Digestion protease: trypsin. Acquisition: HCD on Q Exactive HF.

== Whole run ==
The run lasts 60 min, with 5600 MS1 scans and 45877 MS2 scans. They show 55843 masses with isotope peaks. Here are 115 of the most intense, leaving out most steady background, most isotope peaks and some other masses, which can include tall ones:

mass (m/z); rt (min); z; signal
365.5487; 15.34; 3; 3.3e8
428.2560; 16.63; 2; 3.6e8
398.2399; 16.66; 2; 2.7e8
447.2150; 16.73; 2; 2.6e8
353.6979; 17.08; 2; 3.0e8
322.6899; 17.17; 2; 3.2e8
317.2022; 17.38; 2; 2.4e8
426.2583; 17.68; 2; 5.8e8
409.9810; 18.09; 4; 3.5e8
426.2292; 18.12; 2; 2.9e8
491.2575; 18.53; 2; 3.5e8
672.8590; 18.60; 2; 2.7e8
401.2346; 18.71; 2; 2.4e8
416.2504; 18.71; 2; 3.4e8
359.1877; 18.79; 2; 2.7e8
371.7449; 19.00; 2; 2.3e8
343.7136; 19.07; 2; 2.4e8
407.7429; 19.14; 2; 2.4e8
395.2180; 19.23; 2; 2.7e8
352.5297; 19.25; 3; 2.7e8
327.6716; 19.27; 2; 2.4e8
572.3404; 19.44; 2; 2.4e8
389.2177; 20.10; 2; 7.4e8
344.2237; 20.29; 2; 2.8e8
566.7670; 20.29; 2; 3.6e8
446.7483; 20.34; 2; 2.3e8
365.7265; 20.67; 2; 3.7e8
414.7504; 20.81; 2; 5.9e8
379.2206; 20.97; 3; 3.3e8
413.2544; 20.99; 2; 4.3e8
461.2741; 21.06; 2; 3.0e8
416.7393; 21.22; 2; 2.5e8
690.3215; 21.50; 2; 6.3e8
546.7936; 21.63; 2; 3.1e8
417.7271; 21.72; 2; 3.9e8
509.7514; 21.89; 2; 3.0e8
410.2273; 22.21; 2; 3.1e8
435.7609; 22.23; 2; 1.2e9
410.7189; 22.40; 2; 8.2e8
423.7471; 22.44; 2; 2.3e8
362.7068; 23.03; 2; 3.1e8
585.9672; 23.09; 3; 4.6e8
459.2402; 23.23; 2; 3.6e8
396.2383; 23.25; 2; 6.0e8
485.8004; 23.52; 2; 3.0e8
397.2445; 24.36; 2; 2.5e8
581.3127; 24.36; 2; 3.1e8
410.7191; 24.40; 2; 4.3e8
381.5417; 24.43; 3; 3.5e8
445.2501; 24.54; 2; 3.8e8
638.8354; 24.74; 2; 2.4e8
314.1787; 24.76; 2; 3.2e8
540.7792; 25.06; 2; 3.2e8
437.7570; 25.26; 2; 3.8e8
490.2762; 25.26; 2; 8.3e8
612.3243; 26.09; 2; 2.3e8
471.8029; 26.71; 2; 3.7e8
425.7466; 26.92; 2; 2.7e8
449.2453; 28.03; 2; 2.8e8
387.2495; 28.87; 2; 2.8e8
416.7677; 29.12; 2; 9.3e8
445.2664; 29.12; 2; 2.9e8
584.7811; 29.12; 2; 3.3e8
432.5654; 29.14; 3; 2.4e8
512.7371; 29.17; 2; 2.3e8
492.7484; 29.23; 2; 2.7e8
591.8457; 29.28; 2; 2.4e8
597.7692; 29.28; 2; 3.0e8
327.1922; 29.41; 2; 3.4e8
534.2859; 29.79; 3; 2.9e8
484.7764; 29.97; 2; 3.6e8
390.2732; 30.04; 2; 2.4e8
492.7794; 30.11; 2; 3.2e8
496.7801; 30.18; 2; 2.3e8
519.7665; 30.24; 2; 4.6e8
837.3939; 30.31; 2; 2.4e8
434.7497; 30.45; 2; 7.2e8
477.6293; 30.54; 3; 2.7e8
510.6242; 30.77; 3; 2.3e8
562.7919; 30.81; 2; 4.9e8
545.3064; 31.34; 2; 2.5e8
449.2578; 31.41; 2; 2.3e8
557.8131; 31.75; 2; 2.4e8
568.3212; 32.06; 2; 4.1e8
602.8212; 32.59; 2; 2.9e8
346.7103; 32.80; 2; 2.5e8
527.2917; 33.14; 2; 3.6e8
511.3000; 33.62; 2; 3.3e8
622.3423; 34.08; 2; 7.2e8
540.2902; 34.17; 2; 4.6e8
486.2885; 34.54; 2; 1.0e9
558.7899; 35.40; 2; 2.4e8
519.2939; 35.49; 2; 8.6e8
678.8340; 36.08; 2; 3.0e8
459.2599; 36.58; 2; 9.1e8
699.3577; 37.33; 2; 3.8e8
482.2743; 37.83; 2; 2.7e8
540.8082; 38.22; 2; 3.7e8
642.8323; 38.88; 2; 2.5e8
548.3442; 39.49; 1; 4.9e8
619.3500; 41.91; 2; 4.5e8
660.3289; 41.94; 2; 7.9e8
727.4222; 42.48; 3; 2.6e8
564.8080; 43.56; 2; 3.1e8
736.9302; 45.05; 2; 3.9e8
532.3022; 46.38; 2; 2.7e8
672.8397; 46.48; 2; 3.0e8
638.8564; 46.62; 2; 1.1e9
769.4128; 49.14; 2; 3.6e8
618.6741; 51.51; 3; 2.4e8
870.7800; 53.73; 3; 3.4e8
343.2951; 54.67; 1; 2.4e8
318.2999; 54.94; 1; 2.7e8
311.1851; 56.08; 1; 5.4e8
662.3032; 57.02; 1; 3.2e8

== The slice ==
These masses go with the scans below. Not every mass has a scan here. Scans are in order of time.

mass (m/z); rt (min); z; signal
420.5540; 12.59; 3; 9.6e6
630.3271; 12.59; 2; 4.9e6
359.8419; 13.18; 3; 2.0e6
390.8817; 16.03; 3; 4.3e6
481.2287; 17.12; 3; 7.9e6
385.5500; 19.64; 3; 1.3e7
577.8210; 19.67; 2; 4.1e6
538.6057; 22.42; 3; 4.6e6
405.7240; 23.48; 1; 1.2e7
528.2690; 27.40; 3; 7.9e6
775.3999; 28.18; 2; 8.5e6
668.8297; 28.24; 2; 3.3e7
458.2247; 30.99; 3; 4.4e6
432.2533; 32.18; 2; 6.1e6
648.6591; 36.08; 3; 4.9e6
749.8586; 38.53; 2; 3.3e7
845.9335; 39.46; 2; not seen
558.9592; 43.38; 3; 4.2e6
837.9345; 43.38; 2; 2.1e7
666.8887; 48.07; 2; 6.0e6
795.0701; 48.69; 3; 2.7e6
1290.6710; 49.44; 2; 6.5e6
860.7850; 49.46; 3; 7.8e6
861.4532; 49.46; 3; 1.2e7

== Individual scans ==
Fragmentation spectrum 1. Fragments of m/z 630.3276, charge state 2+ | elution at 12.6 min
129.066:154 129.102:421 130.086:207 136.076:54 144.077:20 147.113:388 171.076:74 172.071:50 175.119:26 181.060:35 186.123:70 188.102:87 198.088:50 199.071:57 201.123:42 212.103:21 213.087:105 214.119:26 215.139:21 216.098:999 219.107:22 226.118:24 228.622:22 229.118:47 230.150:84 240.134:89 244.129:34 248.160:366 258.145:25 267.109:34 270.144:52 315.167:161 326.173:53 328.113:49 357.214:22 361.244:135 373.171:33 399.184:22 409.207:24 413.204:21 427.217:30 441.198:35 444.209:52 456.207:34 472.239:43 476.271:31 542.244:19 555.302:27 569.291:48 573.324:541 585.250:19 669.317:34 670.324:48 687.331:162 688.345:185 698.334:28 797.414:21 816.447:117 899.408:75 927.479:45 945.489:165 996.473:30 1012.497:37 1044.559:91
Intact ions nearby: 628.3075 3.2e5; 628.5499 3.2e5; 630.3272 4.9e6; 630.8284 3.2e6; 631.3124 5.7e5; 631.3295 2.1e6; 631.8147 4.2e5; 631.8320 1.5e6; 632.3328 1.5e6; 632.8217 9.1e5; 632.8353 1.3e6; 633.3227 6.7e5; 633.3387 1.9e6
Fragment matches: y1 (147.113), y2 (248.160), y3 (361.244), y4 (476.271), y5 (573.324), y6 (688.345), y7 (816.447), y8 (945.489), y9 (1044.559), b2 (216.098), b3 (315.167), b4 (444.209), b6 (687.331), b8 (899.408), b9 (1012.497), y1-H2O (129.102), y1-NH3 (130.086), y2-H2O (230.150), y8-H2O (927.479), b2-H2O (198.088), b2-NH3 (199.071), b6-H2O (669.317), a2 (188.102), internal NV-CO (186.123), internal VE-CO (201.123), internal DP (213.087), internal NV (214.119), internal IT (215.139), internal VE (229.118), internal EK-H2O (240.134), internal KD (244.129), internal EK (258.145), internal PDI (326.173), internal DPD (328.113), internal VEK (357.214), internal EKD (373.171), internal PDIT (427.217), internal DPDI (441.198), internal KDPD (456.207), internal VEKD (472.239)
Proposed sequence: TNVEKDPDITK (confident, 99%)

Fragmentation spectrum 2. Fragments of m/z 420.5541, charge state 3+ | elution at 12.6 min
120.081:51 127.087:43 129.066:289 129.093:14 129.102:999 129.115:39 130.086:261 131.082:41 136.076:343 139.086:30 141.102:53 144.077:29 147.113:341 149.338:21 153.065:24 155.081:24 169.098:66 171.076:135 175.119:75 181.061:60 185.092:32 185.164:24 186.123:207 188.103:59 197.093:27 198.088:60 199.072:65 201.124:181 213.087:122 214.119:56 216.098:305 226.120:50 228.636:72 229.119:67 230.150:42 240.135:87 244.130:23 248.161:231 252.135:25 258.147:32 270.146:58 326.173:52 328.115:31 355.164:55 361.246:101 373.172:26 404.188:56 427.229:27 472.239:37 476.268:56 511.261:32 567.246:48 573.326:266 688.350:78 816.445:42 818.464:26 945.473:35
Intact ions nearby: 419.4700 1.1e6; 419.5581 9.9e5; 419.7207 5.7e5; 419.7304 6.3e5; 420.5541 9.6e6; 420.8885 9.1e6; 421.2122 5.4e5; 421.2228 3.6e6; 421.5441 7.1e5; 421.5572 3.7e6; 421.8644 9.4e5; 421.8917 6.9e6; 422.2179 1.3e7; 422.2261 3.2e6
Same neutral mass as scan 1, in a different charge state and at about the same time. The peaks in common include that scan's y1, y2, y3, y4, y5, y6, y7 and y8.
Fragment matches: y1 (147.113), y2 (248.161), y3 (361.246), y4 (476.268), y5 (573.326), y6 (688.350), y7 (816.445), y8 (945.473), b2 (216.098), y1-H2O (129.102), y1-NH3 (130.086), y2-H2O (230.150), b2-H2O (198.088), b2-NH3 (199.072), a2 (188.103), internal PDI (326.173), internal DPD (328.115), internal EKD-H2O (355.164), internal EKD (373.172), internal VEKD (472.239)
Proposed sequence: TNVEKDPDITK (confident, 99%)

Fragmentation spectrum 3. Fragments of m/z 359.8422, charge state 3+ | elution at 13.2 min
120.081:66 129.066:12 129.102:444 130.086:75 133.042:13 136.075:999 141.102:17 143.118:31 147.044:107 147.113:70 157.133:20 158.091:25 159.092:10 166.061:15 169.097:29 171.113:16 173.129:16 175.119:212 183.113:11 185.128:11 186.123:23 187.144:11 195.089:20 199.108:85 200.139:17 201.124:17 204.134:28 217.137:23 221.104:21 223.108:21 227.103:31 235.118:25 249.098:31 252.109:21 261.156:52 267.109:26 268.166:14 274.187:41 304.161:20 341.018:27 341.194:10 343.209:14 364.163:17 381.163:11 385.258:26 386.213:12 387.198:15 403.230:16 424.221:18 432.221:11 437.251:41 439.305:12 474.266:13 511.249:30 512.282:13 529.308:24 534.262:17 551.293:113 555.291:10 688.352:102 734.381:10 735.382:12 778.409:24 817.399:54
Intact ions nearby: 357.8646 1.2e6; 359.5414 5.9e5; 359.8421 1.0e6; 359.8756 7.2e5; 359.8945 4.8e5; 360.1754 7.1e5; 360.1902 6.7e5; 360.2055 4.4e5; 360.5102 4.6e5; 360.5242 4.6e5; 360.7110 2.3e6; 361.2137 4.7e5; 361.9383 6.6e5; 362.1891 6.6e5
Fragment matches: y1 (175.119), y2 (274.187), y3 (437.251), y4 (551.293), y5 (688.352), y6 (817.399), y1-NH3 (158.091), y4-NH3 (534.262), internal PE-CO (199.108), internal PE (227.103), internal EH-H2O (249.098), internal HN (252.109), internal EH (267.109), internal PEH (364.163), imm(Y) (136.075)
Proposed sequence: YPEHNYVR (confident, 98%)

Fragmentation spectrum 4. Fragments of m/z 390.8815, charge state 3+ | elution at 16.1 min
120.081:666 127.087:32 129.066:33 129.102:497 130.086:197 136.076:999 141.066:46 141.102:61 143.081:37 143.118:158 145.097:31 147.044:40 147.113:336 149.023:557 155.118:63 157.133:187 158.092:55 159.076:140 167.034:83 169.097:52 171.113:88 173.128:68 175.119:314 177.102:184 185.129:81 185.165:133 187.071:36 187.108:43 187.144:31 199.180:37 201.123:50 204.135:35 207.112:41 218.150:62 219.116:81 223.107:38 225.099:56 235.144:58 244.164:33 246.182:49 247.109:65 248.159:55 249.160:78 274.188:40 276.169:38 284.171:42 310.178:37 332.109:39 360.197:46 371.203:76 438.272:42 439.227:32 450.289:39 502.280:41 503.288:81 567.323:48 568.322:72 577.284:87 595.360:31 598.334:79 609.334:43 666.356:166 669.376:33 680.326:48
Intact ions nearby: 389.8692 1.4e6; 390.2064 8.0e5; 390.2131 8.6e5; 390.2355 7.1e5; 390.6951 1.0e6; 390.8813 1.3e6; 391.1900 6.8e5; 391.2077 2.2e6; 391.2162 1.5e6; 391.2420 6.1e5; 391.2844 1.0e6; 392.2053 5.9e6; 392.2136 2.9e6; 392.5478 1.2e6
Fragment matches: y1 (147.113), y2 (284.171), y3 (371.203), y6 (598.334), y7 (669.376), b2 (247.109), b3 (360.197), y1-H2O (129.102), y1-NH3 (130.086), y3-H2O^2 (177.102), y11-H2O^2 (503.288), b5-CH4SO (438.272), a2 (219.116)
Proposed sequence: M(+15.99)VLAAAGGISHK (confident, 99%)

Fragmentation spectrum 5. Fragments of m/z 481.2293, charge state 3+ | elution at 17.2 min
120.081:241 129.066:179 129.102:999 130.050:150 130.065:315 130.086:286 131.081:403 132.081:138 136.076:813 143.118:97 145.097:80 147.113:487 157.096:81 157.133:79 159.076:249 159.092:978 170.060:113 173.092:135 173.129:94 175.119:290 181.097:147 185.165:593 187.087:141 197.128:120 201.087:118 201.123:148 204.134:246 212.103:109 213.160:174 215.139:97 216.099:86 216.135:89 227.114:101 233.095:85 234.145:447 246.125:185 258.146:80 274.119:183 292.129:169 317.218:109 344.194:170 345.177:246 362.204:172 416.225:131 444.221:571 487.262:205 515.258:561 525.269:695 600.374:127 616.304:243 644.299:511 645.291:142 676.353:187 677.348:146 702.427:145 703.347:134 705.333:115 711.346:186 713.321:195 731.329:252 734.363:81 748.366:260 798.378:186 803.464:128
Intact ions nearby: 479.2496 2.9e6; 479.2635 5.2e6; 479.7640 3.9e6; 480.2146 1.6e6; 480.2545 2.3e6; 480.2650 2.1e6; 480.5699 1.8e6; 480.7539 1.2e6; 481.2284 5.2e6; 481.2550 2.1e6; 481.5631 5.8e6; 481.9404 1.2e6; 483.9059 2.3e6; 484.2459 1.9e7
Fragment matches: y1 (147.113), y2 (234.145), y3 (362.204), y4 (525.269), y5 (711.346), y6 (798.378), b4 (444.221), b5 (515.258), b6 (644.299), b7 (731.329), y1-H2O (129.102), y1-NH3 (130.086), y2-H2O (216.135), y3-H2O (344.194), y3-NH3 (345.177), y3-NH3^2 (173.092), b2-NH3 (227.114), b7-H2O (713.321), a4 (416.225), a5 (487.262), a6 (616.304), internal AE (201.087), internal QS (216.099), internal SW-CO (246.125), internal SW (274.119), internal YQ (292.129), imm(Y) (136.076), imm(W) (159.092)
Proposed sequence: SRAEAESWYQSK (confident, 99%)

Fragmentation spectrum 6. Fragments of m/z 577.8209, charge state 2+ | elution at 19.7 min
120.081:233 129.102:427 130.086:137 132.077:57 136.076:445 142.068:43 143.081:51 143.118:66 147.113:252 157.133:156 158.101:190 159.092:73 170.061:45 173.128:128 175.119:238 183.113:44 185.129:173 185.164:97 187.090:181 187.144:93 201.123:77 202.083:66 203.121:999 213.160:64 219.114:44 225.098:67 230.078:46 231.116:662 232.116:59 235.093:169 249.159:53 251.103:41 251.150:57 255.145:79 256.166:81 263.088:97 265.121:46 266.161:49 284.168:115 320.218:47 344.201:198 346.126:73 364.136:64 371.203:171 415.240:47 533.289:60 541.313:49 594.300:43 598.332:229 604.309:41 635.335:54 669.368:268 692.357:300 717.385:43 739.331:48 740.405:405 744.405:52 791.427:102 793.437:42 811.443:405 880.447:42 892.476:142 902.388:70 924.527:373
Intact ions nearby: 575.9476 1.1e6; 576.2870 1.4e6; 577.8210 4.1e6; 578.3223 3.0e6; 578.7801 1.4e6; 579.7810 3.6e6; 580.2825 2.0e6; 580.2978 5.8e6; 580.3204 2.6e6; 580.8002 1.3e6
Relative to scan 4, the neutral mass is about 16.00 Da lighter. Recurring here: that scan's y1, y3, y6 and y7. Shifted by that mass: scan 4's b2 to 231.116, b3 to 344.201.
Fragment matches: y1 (147.113), y3 (371.203), y5 (541.313), y6 (598.332), y7 (669.368), y8 (740.405), y9 (811.443), y10 (924.527), b2 (231.116), b3 (344.201), b4 (415.240), y1-H2O (129.102), y1-NH3 (130.086), y2-H2O (266.161), y9-H2O (793.437), a2 (203.121), internal AA (143.081), internal LA-CO (157.133), internal IS-CO (173.128), internal IS-H2O (183.113), internal LA (185.129), internal VL-CO (185.164), internal IS (201.123), internal VL (213.160), internal SH (225.098), internal LAA (256.166)
Proposed sequence: MVLAAAGGISHK (confident, 99%)

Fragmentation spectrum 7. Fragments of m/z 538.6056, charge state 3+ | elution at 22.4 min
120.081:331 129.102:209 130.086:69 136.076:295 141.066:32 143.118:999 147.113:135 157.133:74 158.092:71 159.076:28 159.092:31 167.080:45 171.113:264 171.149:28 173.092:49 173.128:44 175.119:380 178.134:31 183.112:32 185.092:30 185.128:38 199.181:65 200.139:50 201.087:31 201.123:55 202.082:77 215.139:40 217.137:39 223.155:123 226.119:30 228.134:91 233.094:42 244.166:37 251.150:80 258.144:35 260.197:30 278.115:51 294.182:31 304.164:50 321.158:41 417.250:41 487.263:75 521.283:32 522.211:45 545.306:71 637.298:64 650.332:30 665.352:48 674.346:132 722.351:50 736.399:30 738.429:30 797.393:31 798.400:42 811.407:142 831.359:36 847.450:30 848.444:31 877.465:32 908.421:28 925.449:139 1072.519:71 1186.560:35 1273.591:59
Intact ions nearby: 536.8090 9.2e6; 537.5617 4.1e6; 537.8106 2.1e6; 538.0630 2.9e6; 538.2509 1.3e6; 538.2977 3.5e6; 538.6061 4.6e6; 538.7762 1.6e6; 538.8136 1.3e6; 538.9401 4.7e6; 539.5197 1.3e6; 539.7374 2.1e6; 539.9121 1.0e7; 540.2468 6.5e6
Fragment matches: y1 (175.119), y2 (304.164), y3 (417.250), y4 (545.306), y5 (674.346), y6 (811.407), y7 (925.449), y8 (1072.519), y9 (1186.560), y10 (1273.591), y10^2 (637.298), y12^2 (722.351), b2 (171.113), b3 (228.134), y1-NH3 (158.092), y7-NH3 (908.421), a2 (143.118), a3 (200.139), internal IS-CO (173.128), internal IS-H2O (183.112), internal IS (201.123), internal SN (202.082), internal GIS (258.144), imm(F) (120.081)
Proposed sequence: AVGISNFNHEQIER (confident, 99%)

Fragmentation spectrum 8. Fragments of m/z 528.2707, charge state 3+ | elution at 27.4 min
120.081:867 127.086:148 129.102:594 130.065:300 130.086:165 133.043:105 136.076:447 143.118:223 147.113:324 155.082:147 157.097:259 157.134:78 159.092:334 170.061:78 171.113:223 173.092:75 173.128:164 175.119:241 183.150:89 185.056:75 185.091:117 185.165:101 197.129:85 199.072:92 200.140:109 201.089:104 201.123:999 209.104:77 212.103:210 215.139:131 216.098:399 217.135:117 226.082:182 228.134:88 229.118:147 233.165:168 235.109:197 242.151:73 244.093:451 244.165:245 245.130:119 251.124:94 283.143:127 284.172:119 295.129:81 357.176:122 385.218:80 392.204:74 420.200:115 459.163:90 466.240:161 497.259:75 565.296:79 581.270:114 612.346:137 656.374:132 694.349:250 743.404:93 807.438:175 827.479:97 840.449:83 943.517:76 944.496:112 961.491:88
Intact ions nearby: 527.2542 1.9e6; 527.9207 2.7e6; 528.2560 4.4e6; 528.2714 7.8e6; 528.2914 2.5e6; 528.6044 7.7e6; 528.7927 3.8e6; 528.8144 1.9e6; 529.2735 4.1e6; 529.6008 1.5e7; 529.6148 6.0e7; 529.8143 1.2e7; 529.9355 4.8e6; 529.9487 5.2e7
Fragment matches: y1 (175.119), y3 (466.240), y4 (581.270), y5 (694.349), y6 (807.438), y7 (944.496), y9^2 (565.296), b2 (244.093), b3 (357.176), b2-H2O (226.082), a2 (216.098), internal PNA (283.143), internal PNAH (420.200), imm(Y) (136.076)
Proposed sequence: NEIPNAHILDQYR (confident, 99%)

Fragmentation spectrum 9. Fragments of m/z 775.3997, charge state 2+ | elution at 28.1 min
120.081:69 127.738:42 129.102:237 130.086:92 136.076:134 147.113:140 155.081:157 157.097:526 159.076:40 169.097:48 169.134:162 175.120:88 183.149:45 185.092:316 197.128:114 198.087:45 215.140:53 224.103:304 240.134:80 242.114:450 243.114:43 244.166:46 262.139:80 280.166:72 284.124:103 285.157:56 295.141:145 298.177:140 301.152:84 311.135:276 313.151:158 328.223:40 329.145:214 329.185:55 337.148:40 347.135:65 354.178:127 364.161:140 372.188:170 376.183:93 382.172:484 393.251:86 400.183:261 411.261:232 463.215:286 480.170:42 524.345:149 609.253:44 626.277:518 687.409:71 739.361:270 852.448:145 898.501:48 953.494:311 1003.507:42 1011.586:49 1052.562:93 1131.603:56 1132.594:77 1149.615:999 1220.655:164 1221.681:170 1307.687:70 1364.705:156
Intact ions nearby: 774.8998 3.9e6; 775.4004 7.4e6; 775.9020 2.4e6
Fragment matches: y1 (147.113), y2 (262.139), y3 (376.183), y4 (463.215), y5 (626.277), y6 (739.361), y7 (852.448), y8 (953.494), y9 (1052.562), y10 (1149.615), y11 (1220.655), y12 (1307.687), y13 (1364.705), b2 (185.092), b3 (242.114), b4 (329.145), b5 (400.183), y1-H2O (129.102), y1-NH3 (130.086), y5-NH3 (609.253), y10-H2O (1131.603), y10-NH3 (1132.594), b3-H2O (224.103), b4-H2O (311.135), b5-H2O (382.172), a2 (157.097), a4 (301.152), a5 (372.188), internal PG (155.081), internal SA (159.076), internal AP (169.097), internal PV-CO (169.134), internal PV (197.128), internal TL (215.140), internal PVT-H2O (280.166), internal PVT (298.177), internal PGSA (313.151), internal TLI (328.223), internal PVTL (411.261), internal YSND (480.170), internal PVTLI (524.345), internal PVTLIY (687.409), imm(Y) (136.076)
Proposed sequence: SPGSAPVTLIYSNDK isolated at M+1 (confident, 99%)

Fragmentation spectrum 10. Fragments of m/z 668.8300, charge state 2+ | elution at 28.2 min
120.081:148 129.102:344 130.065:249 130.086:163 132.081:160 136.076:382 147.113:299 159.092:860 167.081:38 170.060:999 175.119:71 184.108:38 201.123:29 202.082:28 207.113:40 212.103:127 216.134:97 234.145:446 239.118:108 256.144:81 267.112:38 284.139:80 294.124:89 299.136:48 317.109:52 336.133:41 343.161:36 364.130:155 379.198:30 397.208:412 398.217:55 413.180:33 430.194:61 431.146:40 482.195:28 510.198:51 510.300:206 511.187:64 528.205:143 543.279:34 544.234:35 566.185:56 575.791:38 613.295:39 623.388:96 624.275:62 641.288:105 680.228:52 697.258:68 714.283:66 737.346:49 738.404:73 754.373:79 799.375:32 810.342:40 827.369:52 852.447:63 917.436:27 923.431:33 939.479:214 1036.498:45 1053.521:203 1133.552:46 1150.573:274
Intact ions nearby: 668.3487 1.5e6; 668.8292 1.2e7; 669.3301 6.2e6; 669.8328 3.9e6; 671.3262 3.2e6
Fragment matches: y1 (147.113), y2 (234.145), y3 (397.208), y6 (738.404), y7 (852.447), y8 (939.479), y9 (1053.521), y10 (1150.573), y10^2 (575.791), b2 (284.139), b6 (714.283), b7 (827.369), y1-H2O (129.102), y1-NH3 (130.086), y2-H2O (216.134), y3-H2O (379.198), y9-NH3 (1036.498), y10-NH3 (1133.552), b6-NH3 (697.258), b7-NH3 (810.342), b8-NH3 (923.431), a2 (256.144), a7 (799.375), internal PN-CO (184.108), internal NS (202.082), internal PN (212.103), internal PNS (299.136), internal SND (317.109), internal NDI (343.161), internal PNSN (413.180), internal SNDI (430.194), internal PNSND (528.205), internal PNSNDI (641.288), imm(Y) (136.076), imm(W) (159.092)
Proposed sequence: WPNSNDIIYSK (confident, 99%)

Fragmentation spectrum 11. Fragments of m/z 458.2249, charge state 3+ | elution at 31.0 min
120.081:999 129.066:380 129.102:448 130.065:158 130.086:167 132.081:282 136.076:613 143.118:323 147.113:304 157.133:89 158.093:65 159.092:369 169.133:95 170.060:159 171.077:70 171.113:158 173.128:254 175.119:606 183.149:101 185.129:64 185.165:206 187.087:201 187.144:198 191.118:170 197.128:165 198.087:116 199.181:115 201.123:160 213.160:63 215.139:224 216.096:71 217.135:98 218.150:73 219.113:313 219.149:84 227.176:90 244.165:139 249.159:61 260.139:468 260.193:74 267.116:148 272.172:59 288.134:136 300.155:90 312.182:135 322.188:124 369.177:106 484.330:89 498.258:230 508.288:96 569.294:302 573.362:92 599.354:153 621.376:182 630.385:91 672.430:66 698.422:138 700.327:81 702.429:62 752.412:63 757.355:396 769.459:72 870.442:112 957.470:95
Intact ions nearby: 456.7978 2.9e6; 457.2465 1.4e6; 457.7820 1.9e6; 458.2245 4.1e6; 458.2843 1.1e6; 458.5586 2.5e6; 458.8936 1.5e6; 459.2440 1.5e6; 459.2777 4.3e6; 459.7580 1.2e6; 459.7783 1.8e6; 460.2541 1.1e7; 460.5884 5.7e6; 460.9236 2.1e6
Fragment matches: y1 (175.119), y3 (498.258), y4 (569.294), y6 (757.355), y7 (870.442), y8 (957.470), b2 (288.134), y1-NH3 (158.093), a2 (260.139), imm(W) (159.092)
Proposed sequence: TWQSLGMAWHR (confident, 99%)

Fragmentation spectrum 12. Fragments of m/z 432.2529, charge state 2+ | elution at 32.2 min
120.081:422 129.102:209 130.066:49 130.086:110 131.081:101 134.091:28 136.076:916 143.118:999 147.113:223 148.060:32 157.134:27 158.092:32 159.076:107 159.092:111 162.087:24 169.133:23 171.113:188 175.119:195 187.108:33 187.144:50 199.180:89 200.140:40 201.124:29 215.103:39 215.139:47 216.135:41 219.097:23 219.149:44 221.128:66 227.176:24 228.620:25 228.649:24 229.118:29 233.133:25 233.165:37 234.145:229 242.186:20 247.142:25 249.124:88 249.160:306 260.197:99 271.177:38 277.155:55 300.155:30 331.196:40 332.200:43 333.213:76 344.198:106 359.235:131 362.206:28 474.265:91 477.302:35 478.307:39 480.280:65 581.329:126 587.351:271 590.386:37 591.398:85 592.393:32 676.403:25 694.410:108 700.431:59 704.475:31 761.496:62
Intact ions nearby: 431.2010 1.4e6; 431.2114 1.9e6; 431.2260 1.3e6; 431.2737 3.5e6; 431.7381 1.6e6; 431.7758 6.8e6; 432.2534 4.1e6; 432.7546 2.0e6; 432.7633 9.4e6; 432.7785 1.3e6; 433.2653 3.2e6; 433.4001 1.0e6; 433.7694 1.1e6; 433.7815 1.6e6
Fragment matches: y1 (175.119), y3 (359.235), y4 (474.265), y5 (587.351), y6 (700.431), b2 (277.155), y1-NH3 (158.092), y2-NH3 (271.177), a2 (249.160), internal IDA (300.155), imm(Y) (136.076)
Proposed sequence: YLIDALR (fairly confident, 90%)
Likely also present: GLLTFVSK (2+), giving y1 (147.113), b2 (171.113), y2 (234.145), y3 (333.213), y4 (480.280), y5 (581.329), y6 (694.410)

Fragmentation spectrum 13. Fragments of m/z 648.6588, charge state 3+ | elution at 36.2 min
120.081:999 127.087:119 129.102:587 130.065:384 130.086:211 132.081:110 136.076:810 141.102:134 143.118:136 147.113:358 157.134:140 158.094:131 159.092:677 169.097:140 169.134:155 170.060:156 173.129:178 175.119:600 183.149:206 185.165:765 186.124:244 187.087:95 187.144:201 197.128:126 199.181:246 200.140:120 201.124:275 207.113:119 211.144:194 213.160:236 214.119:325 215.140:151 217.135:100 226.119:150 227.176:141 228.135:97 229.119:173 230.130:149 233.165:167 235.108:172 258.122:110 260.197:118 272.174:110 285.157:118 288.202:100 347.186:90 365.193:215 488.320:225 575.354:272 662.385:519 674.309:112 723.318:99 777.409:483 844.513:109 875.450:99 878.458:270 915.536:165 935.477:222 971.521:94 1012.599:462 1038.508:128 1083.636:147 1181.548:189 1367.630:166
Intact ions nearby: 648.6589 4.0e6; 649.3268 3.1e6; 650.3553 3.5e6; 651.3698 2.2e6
Fragment matches: y1 (175.119), y2 (288.202), y4 (488.320), y5 (575.354), y6 (662.385), y7 (777.409), y8 (878.458), y11 (1181.548), y12 (1367.630), b2 (213.160), b8 (935.477), y1-NH3 (158.094), a2 (185.165), internal NLH (365.193), imm(W) (159.092)
Proposed sequence: LVNLHWGDMTDSSSLIR (confident, 99%)

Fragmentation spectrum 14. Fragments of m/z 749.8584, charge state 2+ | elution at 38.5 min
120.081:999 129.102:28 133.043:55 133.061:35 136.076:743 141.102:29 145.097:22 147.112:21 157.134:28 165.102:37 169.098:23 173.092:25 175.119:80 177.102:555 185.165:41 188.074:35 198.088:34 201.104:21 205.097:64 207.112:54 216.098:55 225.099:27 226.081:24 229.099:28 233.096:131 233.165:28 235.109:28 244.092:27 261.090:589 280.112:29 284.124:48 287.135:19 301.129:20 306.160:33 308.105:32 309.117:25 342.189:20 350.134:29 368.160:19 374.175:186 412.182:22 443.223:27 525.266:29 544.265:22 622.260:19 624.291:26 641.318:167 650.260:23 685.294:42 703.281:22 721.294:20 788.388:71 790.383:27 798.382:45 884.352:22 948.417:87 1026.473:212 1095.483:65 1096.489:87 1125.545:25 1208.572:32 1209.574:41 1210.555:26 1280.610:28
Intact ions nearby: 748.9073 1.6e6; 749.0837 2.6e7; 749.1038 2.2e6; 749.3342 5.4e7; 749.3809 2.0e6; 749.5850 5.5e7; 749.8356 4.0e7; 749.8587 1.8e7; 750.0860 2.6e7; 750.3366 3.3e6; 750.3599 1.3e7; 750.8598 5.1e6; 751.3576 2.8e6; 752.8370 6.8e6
Fragment matches: y1 (147.112), y5 (525.266), y6 (685.294), y7 (798.382), y9 (1026.473), y10 (1125.545), b2 (261.090), b3 (374.175), y1-H2O (129.102), a2 (233.096), internal PM-CO (201.104), internal SF-CO (207.112), internal PM (229.099), internal SF (235.109), imm(F) (120.081), imm(C(cam)) (133.043)
Proposed sequence: MEIVPMLC(+57.02)GSSFK (confident, 99%)
Likely also present: GFYADYHSFPADQNTALFC(+57.02)FPTHMR (4+), giving y1 (175.119), b2 (205.097), y2 (306.160), b3 (368.160), y4 (544.265), y5 (641.318), y6 (788.388), y7 (948.417), y8 (1095.483), y9 (1208.572)

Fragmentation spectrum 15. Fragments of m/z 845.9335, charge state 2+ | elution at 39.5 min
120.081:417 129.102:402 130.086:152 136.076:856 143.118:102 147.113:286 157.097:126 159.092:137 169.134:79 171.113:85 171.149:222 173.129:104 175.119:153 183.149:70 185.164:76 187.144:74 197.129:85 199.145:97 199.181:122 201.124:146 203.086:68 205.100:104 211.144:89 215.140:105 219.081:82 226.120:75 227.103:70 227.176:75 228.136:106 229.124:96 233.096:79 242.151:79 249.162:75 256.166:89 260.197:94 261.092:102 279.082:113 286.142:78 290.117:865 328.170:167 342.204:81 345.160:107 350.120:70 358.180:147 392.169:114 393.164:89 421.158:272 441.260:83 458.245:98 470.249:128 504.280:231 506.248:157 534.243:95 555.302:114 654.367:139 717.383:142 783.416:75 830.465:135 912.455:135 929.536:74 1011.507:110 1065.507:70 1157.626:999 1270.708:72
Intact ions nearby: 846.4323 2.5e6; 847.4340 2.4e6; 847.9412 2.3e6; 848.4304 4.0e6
Fragment matches: y1 (147.113), y6 (717.383), y7 (830.465), y8 (929.536), y10 (1157.626), y11 (1270.708), b3 (290.117), b4 (421.158), b5 (534.243), y1-H2O (129.102), y1-NH3 (130.086), b3-CH4SO (226.120), a4 (393.164), a5 (506.248), internal PMV (328.170), internal AM(+15.99)M (350.120), internal M(+15.99)ML (392.169), internal MVIN (458.245), internal PMVINV (654.367)
Proposed sequence: AAM(+15.99)MLPMVINVEEVK (confident, 98%)

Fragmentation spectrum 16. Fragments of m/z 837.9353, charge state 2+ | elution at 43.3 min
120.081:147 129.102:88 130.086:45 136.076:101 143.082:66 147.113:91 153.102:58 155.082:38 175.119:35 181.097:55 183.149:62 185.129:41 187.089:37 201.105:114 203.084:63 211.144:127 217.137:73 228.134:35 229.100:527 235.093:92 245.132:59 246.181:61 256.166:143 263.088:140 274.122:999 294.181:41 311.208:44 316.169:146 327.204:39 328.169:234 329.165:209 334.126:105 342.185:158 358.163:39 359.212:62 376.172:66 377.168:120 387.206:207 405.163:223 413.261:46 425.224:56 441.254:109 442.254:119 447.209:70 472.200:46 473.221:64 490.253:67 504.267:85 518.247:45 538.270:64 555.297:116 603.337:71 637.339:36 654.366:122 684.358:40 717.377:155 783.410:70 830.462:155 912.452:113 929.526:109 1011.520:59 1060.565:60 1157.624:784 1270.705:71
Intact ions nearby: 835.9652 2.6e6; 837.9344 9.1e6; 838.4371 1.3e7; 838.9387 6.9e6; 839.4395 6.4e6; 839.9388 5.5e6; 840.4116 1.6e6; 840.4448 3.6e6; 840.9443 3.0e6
Compared with scan 15, this peptide measures about 16.00 Da lighter. Recurring here: that scan's y1, y6, y7, y8, y10 and y11. Shifted by that mass: that scan's b3 to 274.122, b4 to 405.163, b5 to 518.247.
Fragment matches: y1 (147.113), y2 (246.181), y4 (504.267), y5 (603.337), y6 (717.377), y7 (830.462), y8 (929.526), y9 (1060.565), y10 (1157.624), y11 (1270.705), b2 (143.082), b3 (274.122), b4 (405.163), b5 (518.247), y1-H2O (129.102), y1-NH3 (130.086), a4 (377.168), a5 (490.253), internal VIN (327.204), internal PMV (328.169), internal AMM (334.126), internal MLP (342.185), internal VEE (358.163), internal MML (376.172), internal LPMV (441.254), internal AMML (447.209), internal MMLP (473.221), internal PMVIN (555.297), internal PMVINV (654.366)
Proposed sequence: AAMMLPMVINVEEVK (confident, 99%)

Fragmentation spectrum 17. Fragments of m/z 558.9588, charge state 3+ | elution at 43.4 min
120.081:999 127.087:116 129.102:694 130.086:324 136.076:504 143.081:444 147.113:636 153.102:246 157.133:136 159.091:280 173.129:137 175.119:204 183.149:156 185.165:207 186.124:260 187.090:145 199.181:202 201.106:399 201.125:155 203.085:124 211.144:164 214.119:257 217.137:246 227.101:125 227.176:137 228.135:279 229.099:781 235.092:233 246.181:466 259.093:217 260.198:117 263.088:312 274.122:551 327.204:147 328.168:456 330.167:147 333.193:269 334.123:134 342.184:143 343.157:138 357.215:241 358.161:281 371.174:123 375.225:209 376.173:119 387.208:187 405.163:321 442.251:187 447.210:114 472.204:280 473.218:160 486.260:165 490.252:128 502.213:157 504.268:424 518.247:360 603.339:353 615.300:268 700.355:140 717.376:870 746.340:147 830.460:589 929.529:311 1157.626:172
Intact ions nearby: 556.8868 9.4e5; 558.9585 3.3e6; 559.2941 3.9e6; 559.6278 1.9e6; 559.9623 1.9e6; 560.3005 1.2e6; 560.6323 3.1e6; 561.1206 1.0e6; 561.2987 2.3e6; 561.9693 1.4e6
The same neutral mass as scan 16, at another charge and at about the same time. Shared peaks include scan 16's y1, y2, y4, y5, y6, y7, y8 and y10.
Fragment matches: y1 (147.113), y2 (246.181), y3 (375.225), y4 (504.268), y5 (603.339), y6 (717.376), y7 (830.460), y8 (929.529), y10 (1157.626), b2 (143.081), b3 (274.122), b4 (405.163), b5 (518.247), b6 (615.300), b7 (746.340), y1-H2O (129.102), y1-NH3 (130.086), y3-H2O (357.215), y4-H2O (486.260), y6-NH3 (700.355), a5 (490.252), internal VIN (327.204), internal PMV (328.168), internal AMM (334.123), internal MLP (342.184), internal VEE (358.161), internal MML (376.173), internal AMML (447.210), internal NVEE (472.204)
Proposed sequence: AAMMLPMVINVEEVK (confident, 99%)

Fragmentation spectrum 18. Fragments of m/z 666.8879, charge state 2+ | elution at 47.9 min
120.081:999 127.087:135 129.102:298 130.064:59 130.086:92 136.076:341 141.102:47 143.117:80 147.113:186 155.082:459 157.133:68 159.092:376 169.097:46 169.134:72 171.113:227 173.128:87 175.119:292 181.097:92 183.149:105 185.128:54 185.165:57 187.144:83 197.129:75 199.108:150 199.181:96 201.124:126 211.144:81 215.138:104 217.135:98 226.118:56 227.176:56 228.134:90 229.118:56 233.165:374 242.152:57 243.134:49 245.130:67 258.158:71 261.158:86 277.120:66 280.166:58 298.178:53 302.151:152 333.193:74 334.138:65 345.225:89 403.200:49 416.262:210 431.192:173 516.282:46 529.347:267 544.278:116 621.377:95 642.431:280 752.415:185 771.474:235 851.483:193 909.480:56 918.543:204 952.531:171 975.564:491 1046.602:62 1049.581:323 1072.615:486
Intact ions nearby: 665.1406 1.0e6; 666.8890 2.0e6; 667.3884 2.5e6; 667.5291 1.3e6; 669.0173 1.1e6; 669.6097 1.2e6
Fragment matches: y1 (175.119), y5 (621.377), y6 (752.415), y7 (851.483), y8 (952.531), y9 (1049.581), b2 (171.113), a2 (143.117), internal PTV-H2O (280.166), internal PTV (298.178), imm(F) (120.081)
Proposed sequence: LGIPTVMSFLVR (fairly confident, 95%)

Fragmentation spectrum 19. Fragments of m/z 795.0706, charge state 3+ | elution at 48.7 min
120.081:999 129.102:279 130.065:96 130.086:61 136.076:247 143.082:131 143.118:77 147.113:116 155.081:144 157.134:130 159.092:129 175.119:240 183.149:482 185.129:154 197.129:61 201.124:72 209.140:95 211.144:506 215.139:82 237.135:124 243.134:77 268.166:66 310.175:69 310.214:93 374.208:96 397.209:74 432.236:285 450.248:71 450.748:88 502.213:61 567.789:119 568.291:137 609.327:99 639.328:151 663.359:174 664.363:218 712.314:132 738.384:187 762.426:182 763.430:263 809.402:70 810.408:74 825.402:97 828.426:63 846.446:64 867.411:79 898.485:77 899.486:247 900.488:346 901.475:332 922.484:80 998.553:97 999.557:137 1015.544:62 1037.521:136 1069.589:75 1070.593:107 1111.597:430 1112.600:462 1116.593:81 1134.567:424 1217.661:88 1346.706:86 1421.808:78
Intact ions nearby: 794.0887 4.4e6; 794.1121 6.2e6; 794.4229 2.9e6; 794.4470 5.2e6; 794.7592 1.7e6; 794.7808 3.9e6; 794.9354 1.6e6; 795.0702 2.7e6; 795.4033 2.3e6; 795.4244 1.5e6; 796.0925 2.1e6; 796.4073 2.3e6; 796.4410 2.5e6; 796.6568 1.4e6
Fragment matches: y1 (147.113), y2 (310.175), y5 (609.327), y7 (867.411), y9 (1037.521), y10^2 (567.789), b2 (201.124), b5 (502.213), b10 (1134.567), y1-H2O (129.102), y1-NH3 (130.086), y13-H2O^2 (738.384), internal IPG (268.166), internal PGLE (397.209), imm(F) (120.081), imm(Y) (136.076), imm(W) (159.092), y10^2 13C (568.291)
Proposed sequence: ISDGEIWSVFIPGLEEGEIYK isolated at M+2 (fairly confident, 90%)

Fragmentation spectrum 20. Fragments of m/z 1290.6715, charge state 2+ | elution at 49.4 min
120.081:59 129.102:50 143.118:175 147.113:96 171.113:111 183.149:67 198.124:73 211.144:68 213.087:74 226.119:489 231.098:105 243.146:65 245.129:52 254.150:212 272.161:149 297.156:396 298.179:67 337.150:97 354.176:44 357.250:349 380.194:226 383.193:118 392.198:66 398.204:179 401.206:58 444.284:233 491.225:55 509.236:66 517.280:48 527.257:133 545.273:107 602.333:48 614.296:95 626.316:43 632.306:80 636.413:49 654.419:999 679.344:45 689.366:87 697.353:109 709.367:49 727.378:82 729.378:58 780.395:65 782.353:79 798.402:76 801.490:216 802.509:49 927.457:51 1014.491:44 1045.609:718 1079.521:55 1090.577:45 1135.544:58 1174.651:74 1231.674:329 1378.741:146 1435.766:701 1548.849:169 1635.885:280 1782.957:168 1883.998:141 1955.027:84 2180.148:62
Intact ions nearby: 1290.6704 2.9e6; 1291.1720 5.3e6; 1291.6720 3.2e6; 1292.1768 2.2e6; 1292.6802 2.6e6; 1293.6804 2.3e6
Fragment matches: y1 (147.113), y3 (357.250), y4 (444.284), y6 (654.419), y7 (801.490), y9 (1045.609), y10 (1174.651), y11 (1231.674), y12 (1378.741), y13 (1435.766), y14 (1548.849), y15 (1635.885), y16 (1782.957), y17 (1883.998), y18 (1955.027), y20 (2180.148), y20^2 (1090.577), b2 (171.113), b3 (272.161), b4 (401.206), b6 (626.316), b7 (697.353), b8 (798.402), y1-H2O (129.102), y6-H2O (636.413), b3-H2O (254.150), b4-H2O (383.193), b7-H2O (679.344), b8-H2O (780.395), b9-H2O (927.457), b10-H2O (1014.491), a2 (143.118), internal PL-CO (183.149), internal PQ-CO (198.124), internal PL (211.144), internal TE-H2O (213.087), internal PQ (226.119), internal TE (231.098), internal PF (245.129), internal PQA (297.156), internal PLS (298.179), internal PFF (392.198), internal PQAT (398.204), internal PQATF (545.273), internal PFFPL (602.333), internal PQATFS (632.306), internal PFFPLS (689.366), imm(F) (120.081)
Proposed sequence: GITEPQATFSIGFGEPFFPLSPLK (confident, 99%)

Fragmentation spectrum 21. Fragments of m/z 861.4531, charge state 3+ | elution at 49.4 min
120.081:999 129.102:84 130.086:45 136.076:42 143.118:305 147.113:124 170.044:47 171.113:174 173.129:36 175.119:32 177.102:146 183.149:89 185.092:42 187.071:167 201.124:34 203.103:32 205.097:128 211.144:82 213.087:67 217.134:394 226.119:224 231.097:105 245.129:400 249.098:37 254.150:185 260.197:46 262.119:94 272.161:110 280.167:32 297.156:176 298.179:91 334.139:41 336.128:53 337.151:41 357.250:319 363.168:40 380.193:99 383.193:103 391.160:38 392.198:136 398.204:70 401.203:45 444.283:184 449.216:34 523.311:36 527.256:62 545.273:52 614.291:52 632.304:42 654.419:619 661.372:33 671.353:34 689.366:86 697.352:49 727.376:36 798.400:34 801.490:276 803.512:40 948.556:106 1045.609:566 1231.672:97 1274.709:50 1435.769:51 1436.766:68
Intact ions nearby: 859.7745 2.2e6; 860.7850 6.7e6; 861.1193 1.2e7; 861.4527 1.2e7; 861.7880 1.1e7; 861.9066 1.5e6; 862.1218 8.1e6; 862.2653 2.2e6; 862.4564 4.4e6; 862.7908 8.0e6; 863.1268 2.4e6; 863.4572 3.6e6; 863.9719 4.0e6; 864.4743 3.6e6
Fragment matches: y1 (147.113), y2 (260.197), y3 (357.250), y4 (444.283), y6 (654.419), y7 (801.490), y8 (948.556), y9 (1045.609), y9^2 (523.311), y11 (1231.672), y13 (1435.769), b2 (171.113), b3 (272.161), b4 (401.203), b7 (697.352), b8 (798.400), y1-H2O (129.102), y1-NH3 (130.086), b3-H2O (254.150), b4-H2O (383.193), a2 (143.118), internal SI-CO (173.129), internal GF-CO (177.102), internal PL-CO (183.149), internal SP (185.092), internal GE (187.071), internal SI (201.124), internal TE-CO (203.103), internal GF (205.097), internal PL (211.144), internal TE-H2O (213.087), internal PF-CO (217.134), internal PQ (226.119), internal TE (231.097), internal PF (245.129), internal GFG (262.119), internal PLS-H2O (280.167), internal PQA (297.156), internal PLS (298.179), internal FGE (334.139), internal GFGE (391.160), internal PFF (392.198), internal PQAT (398.204), internal PQATF (545.273), internal PQATFS (632.304), internal PFFPLS (689.366), imm(F) (120.081), y13 13C (1436.766)
Proposed sequence: GITEPQATFSIGFGEPFFPLSPLK isolated at M+2 (confident, 99%)

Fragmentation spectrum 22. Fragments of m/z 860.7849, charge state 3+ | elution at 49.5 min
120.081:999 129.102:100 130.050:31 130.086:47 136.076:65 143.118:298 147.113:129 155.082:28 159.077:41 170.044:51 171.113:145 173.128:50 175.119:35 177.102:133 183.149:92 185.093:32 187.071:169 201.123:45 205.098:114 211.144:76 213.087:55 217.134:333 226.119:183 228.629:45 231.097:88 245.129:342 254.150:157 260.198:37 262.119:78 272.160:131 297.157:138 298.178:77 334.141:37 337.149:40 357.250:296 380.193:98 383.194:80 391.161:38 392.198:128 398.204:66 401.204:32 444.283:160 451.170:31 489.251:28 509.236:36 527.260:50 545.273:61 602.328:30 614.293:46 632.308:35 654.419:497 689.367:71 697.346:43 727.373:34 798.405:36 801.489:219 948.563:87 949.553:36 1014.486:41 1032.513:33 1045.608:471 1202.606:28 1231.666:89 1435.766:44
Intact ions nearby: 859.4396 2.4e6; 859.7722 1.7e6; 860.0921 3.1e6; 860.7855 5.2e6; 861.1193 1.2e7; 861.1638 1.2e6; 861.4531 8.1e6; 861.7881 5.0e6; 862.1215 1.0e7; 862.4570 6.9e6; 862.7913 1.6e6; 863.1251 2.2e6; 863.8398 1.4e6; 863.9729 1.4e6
The same neutral mass as scan 20, in a different charge state and at about the same time. The peaks in common include scan 20's y1, y3, y4, y6, y7, y9, y11 and y13.
Fragment matches: y1 (147.113), y2 (260.198), y3 (357.250), y4 (444.283), y6 (654.419), y7 (801.489), y8 (948.563), y9 (1045.608), y11 (1231.666), y13 (1435.766), b2 (171.113), b3 (272.160), b4 (401.204), b7 (697.346), b8 (798.405), b12 (1202.606), y1-H2O (129.102), y1-NH3 (130.086), b3-H2O (254.150), b4-H2O (383.194), b10-H2O (1014.486), a2 (143.118), internal GE-CO (159.077), internal SI-CO (173.128), internal GF-CO (177.102), internal PL-CO (183.149), internal SP (185.093), internal GE (187.071), internal SI (201.123), internal GF (205.098), internal PL (211.144), internal TE-H2O (213.087), internal PF-CO (217.134), internal PQ (226.119), internal TE (231.097), internal PF (245.129), internal GFG (262.119), internal PQA (297.157), internal PLS (298.178), internal FGE (334.141), internal GFGE (391.161), internal PFF (392.198), internal PQAT (398.204), internal PFFP (489.251), internal PQATF (545.273), internal PQATFS (632.308), internal PFFPLS (689.367), imm(F) (120.081)
Proposed sequence: GITEPQATFSIGFGEPFFPLSPLK (confident, 99%)

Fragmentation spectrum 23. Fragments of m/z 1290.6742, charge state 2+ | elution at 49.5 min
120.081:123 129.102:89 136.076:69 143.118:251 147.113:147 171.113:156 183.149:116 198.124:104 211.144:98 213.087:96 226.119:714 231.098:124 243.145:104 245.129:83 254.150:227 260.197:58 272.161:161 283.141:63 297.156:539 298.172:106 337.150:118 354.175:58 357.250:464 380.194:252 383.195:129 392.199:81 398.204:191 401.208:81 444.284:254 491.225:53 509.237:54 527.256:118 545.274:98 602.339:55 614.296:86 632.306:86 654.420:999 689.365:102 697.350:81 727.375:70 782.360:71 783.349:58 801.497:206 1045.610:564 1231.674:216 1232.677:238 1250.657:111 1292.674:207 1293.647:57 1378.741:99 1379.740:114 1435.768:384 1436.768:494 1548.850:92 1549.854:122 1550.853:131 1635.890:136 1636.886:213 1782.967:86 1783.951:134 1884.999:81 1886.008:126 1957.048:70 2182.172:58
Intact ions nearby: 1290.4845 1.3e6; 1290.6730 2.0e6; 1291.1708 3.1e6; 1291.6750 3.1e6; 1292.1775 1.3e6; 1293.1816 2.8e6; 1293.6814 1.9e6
Same neutral mass as scan 22, at another charge and at about the same time. The peaks in common include scan 22's y1, y2, y3, y4, y6, y9, y11 and y13.
Fragment matches: y1 (147.113), y2 (260.197), y3 (357.250), y4 (444.284), y6 (654.420), y9 (1045.610), y11 (1231.674), y12 (1378.741), y13 (1435.768), y14 (1548.850), y15 (1635.890), y16 (1782.967), b2 (171.113), b3 (272.161), b4 (401.208), b7 (697.350), y1-H2O (129.102), b3-H2O (254.150), b4-H2O (383.195), a2 (143.118), internal PL-CO (183.149), internal PQ-CO (198.124), internal PL (211.144), internal TE-H2O (213.087), internal PQ (226.119), internal TE (231.098), internal PF (245.129), internal PQA (297.156), internal PFF (392.199), internal PQAT (398.204), internal PQATF (545.274), internal PFFPL (602.339), internal PQATFS (632.306), internal PFFPLS (689.365), imm(F) (120.081), y11 13C (1232.677), y12 13C (1379.740), y13 13C (1436.768), y14 13C (1549.854), y14 13C2 (1550.853), y15 13C (1636.886)
Proposed sequence: GITEPQATFSIGFGEPFFPLSPLK (confident, 99%)

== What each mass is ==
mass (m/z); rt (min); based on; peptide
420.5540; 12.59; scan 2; TNVEKDPDITK
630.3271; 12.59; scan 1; TNVEKDPDITK
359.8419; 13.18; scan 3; YPEHNYVR
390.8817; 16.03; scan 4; M(+15.99)VLAAAGGISHK
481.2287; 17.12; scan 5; SRAEAESWYQSK
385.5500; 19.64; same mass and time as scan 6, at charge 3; MVLAAAGGISHK
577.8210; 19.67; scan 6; MVLAAAGGISHK
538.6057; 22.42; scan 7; AVGISNFNHEQIER
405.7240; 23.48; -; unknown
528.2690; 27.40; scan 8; NEIPNAHILDQYR
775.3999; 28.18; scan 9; SPGSAPVTLIYSNDK isolated at M+1
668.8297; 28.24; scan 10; WPNSNDIIYSK
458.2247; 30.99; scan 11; TWQSLGMAWHR
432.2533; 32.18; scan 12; YLIDALR
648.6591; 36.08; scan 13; LVNLHWGDMTDSSSLIR
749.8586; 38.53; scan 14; MEIVPMLC(+57.02)GSSFK
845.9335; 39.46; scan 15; AAM(+15.99)MLPMVINVEEVK
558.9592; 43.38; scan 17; AAMMLPMVINVEEVK
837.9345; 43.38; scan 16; AAMMLPMVINVEEVK
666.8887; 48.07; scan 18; LGIPTVMSFLVR
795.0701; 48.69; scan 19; ISDGEIWSVFIPGLEEGEIYK isolated at M+2
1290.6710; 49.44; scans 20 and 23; GITEPQATFSIGFGEPFFPLSPLK
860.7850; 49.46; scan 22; GITEPQATFSIGFGEPFFPLSPLK
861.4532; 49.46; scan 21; GITEPQATFSIGFGEPFFPLSPLK isolated at M+2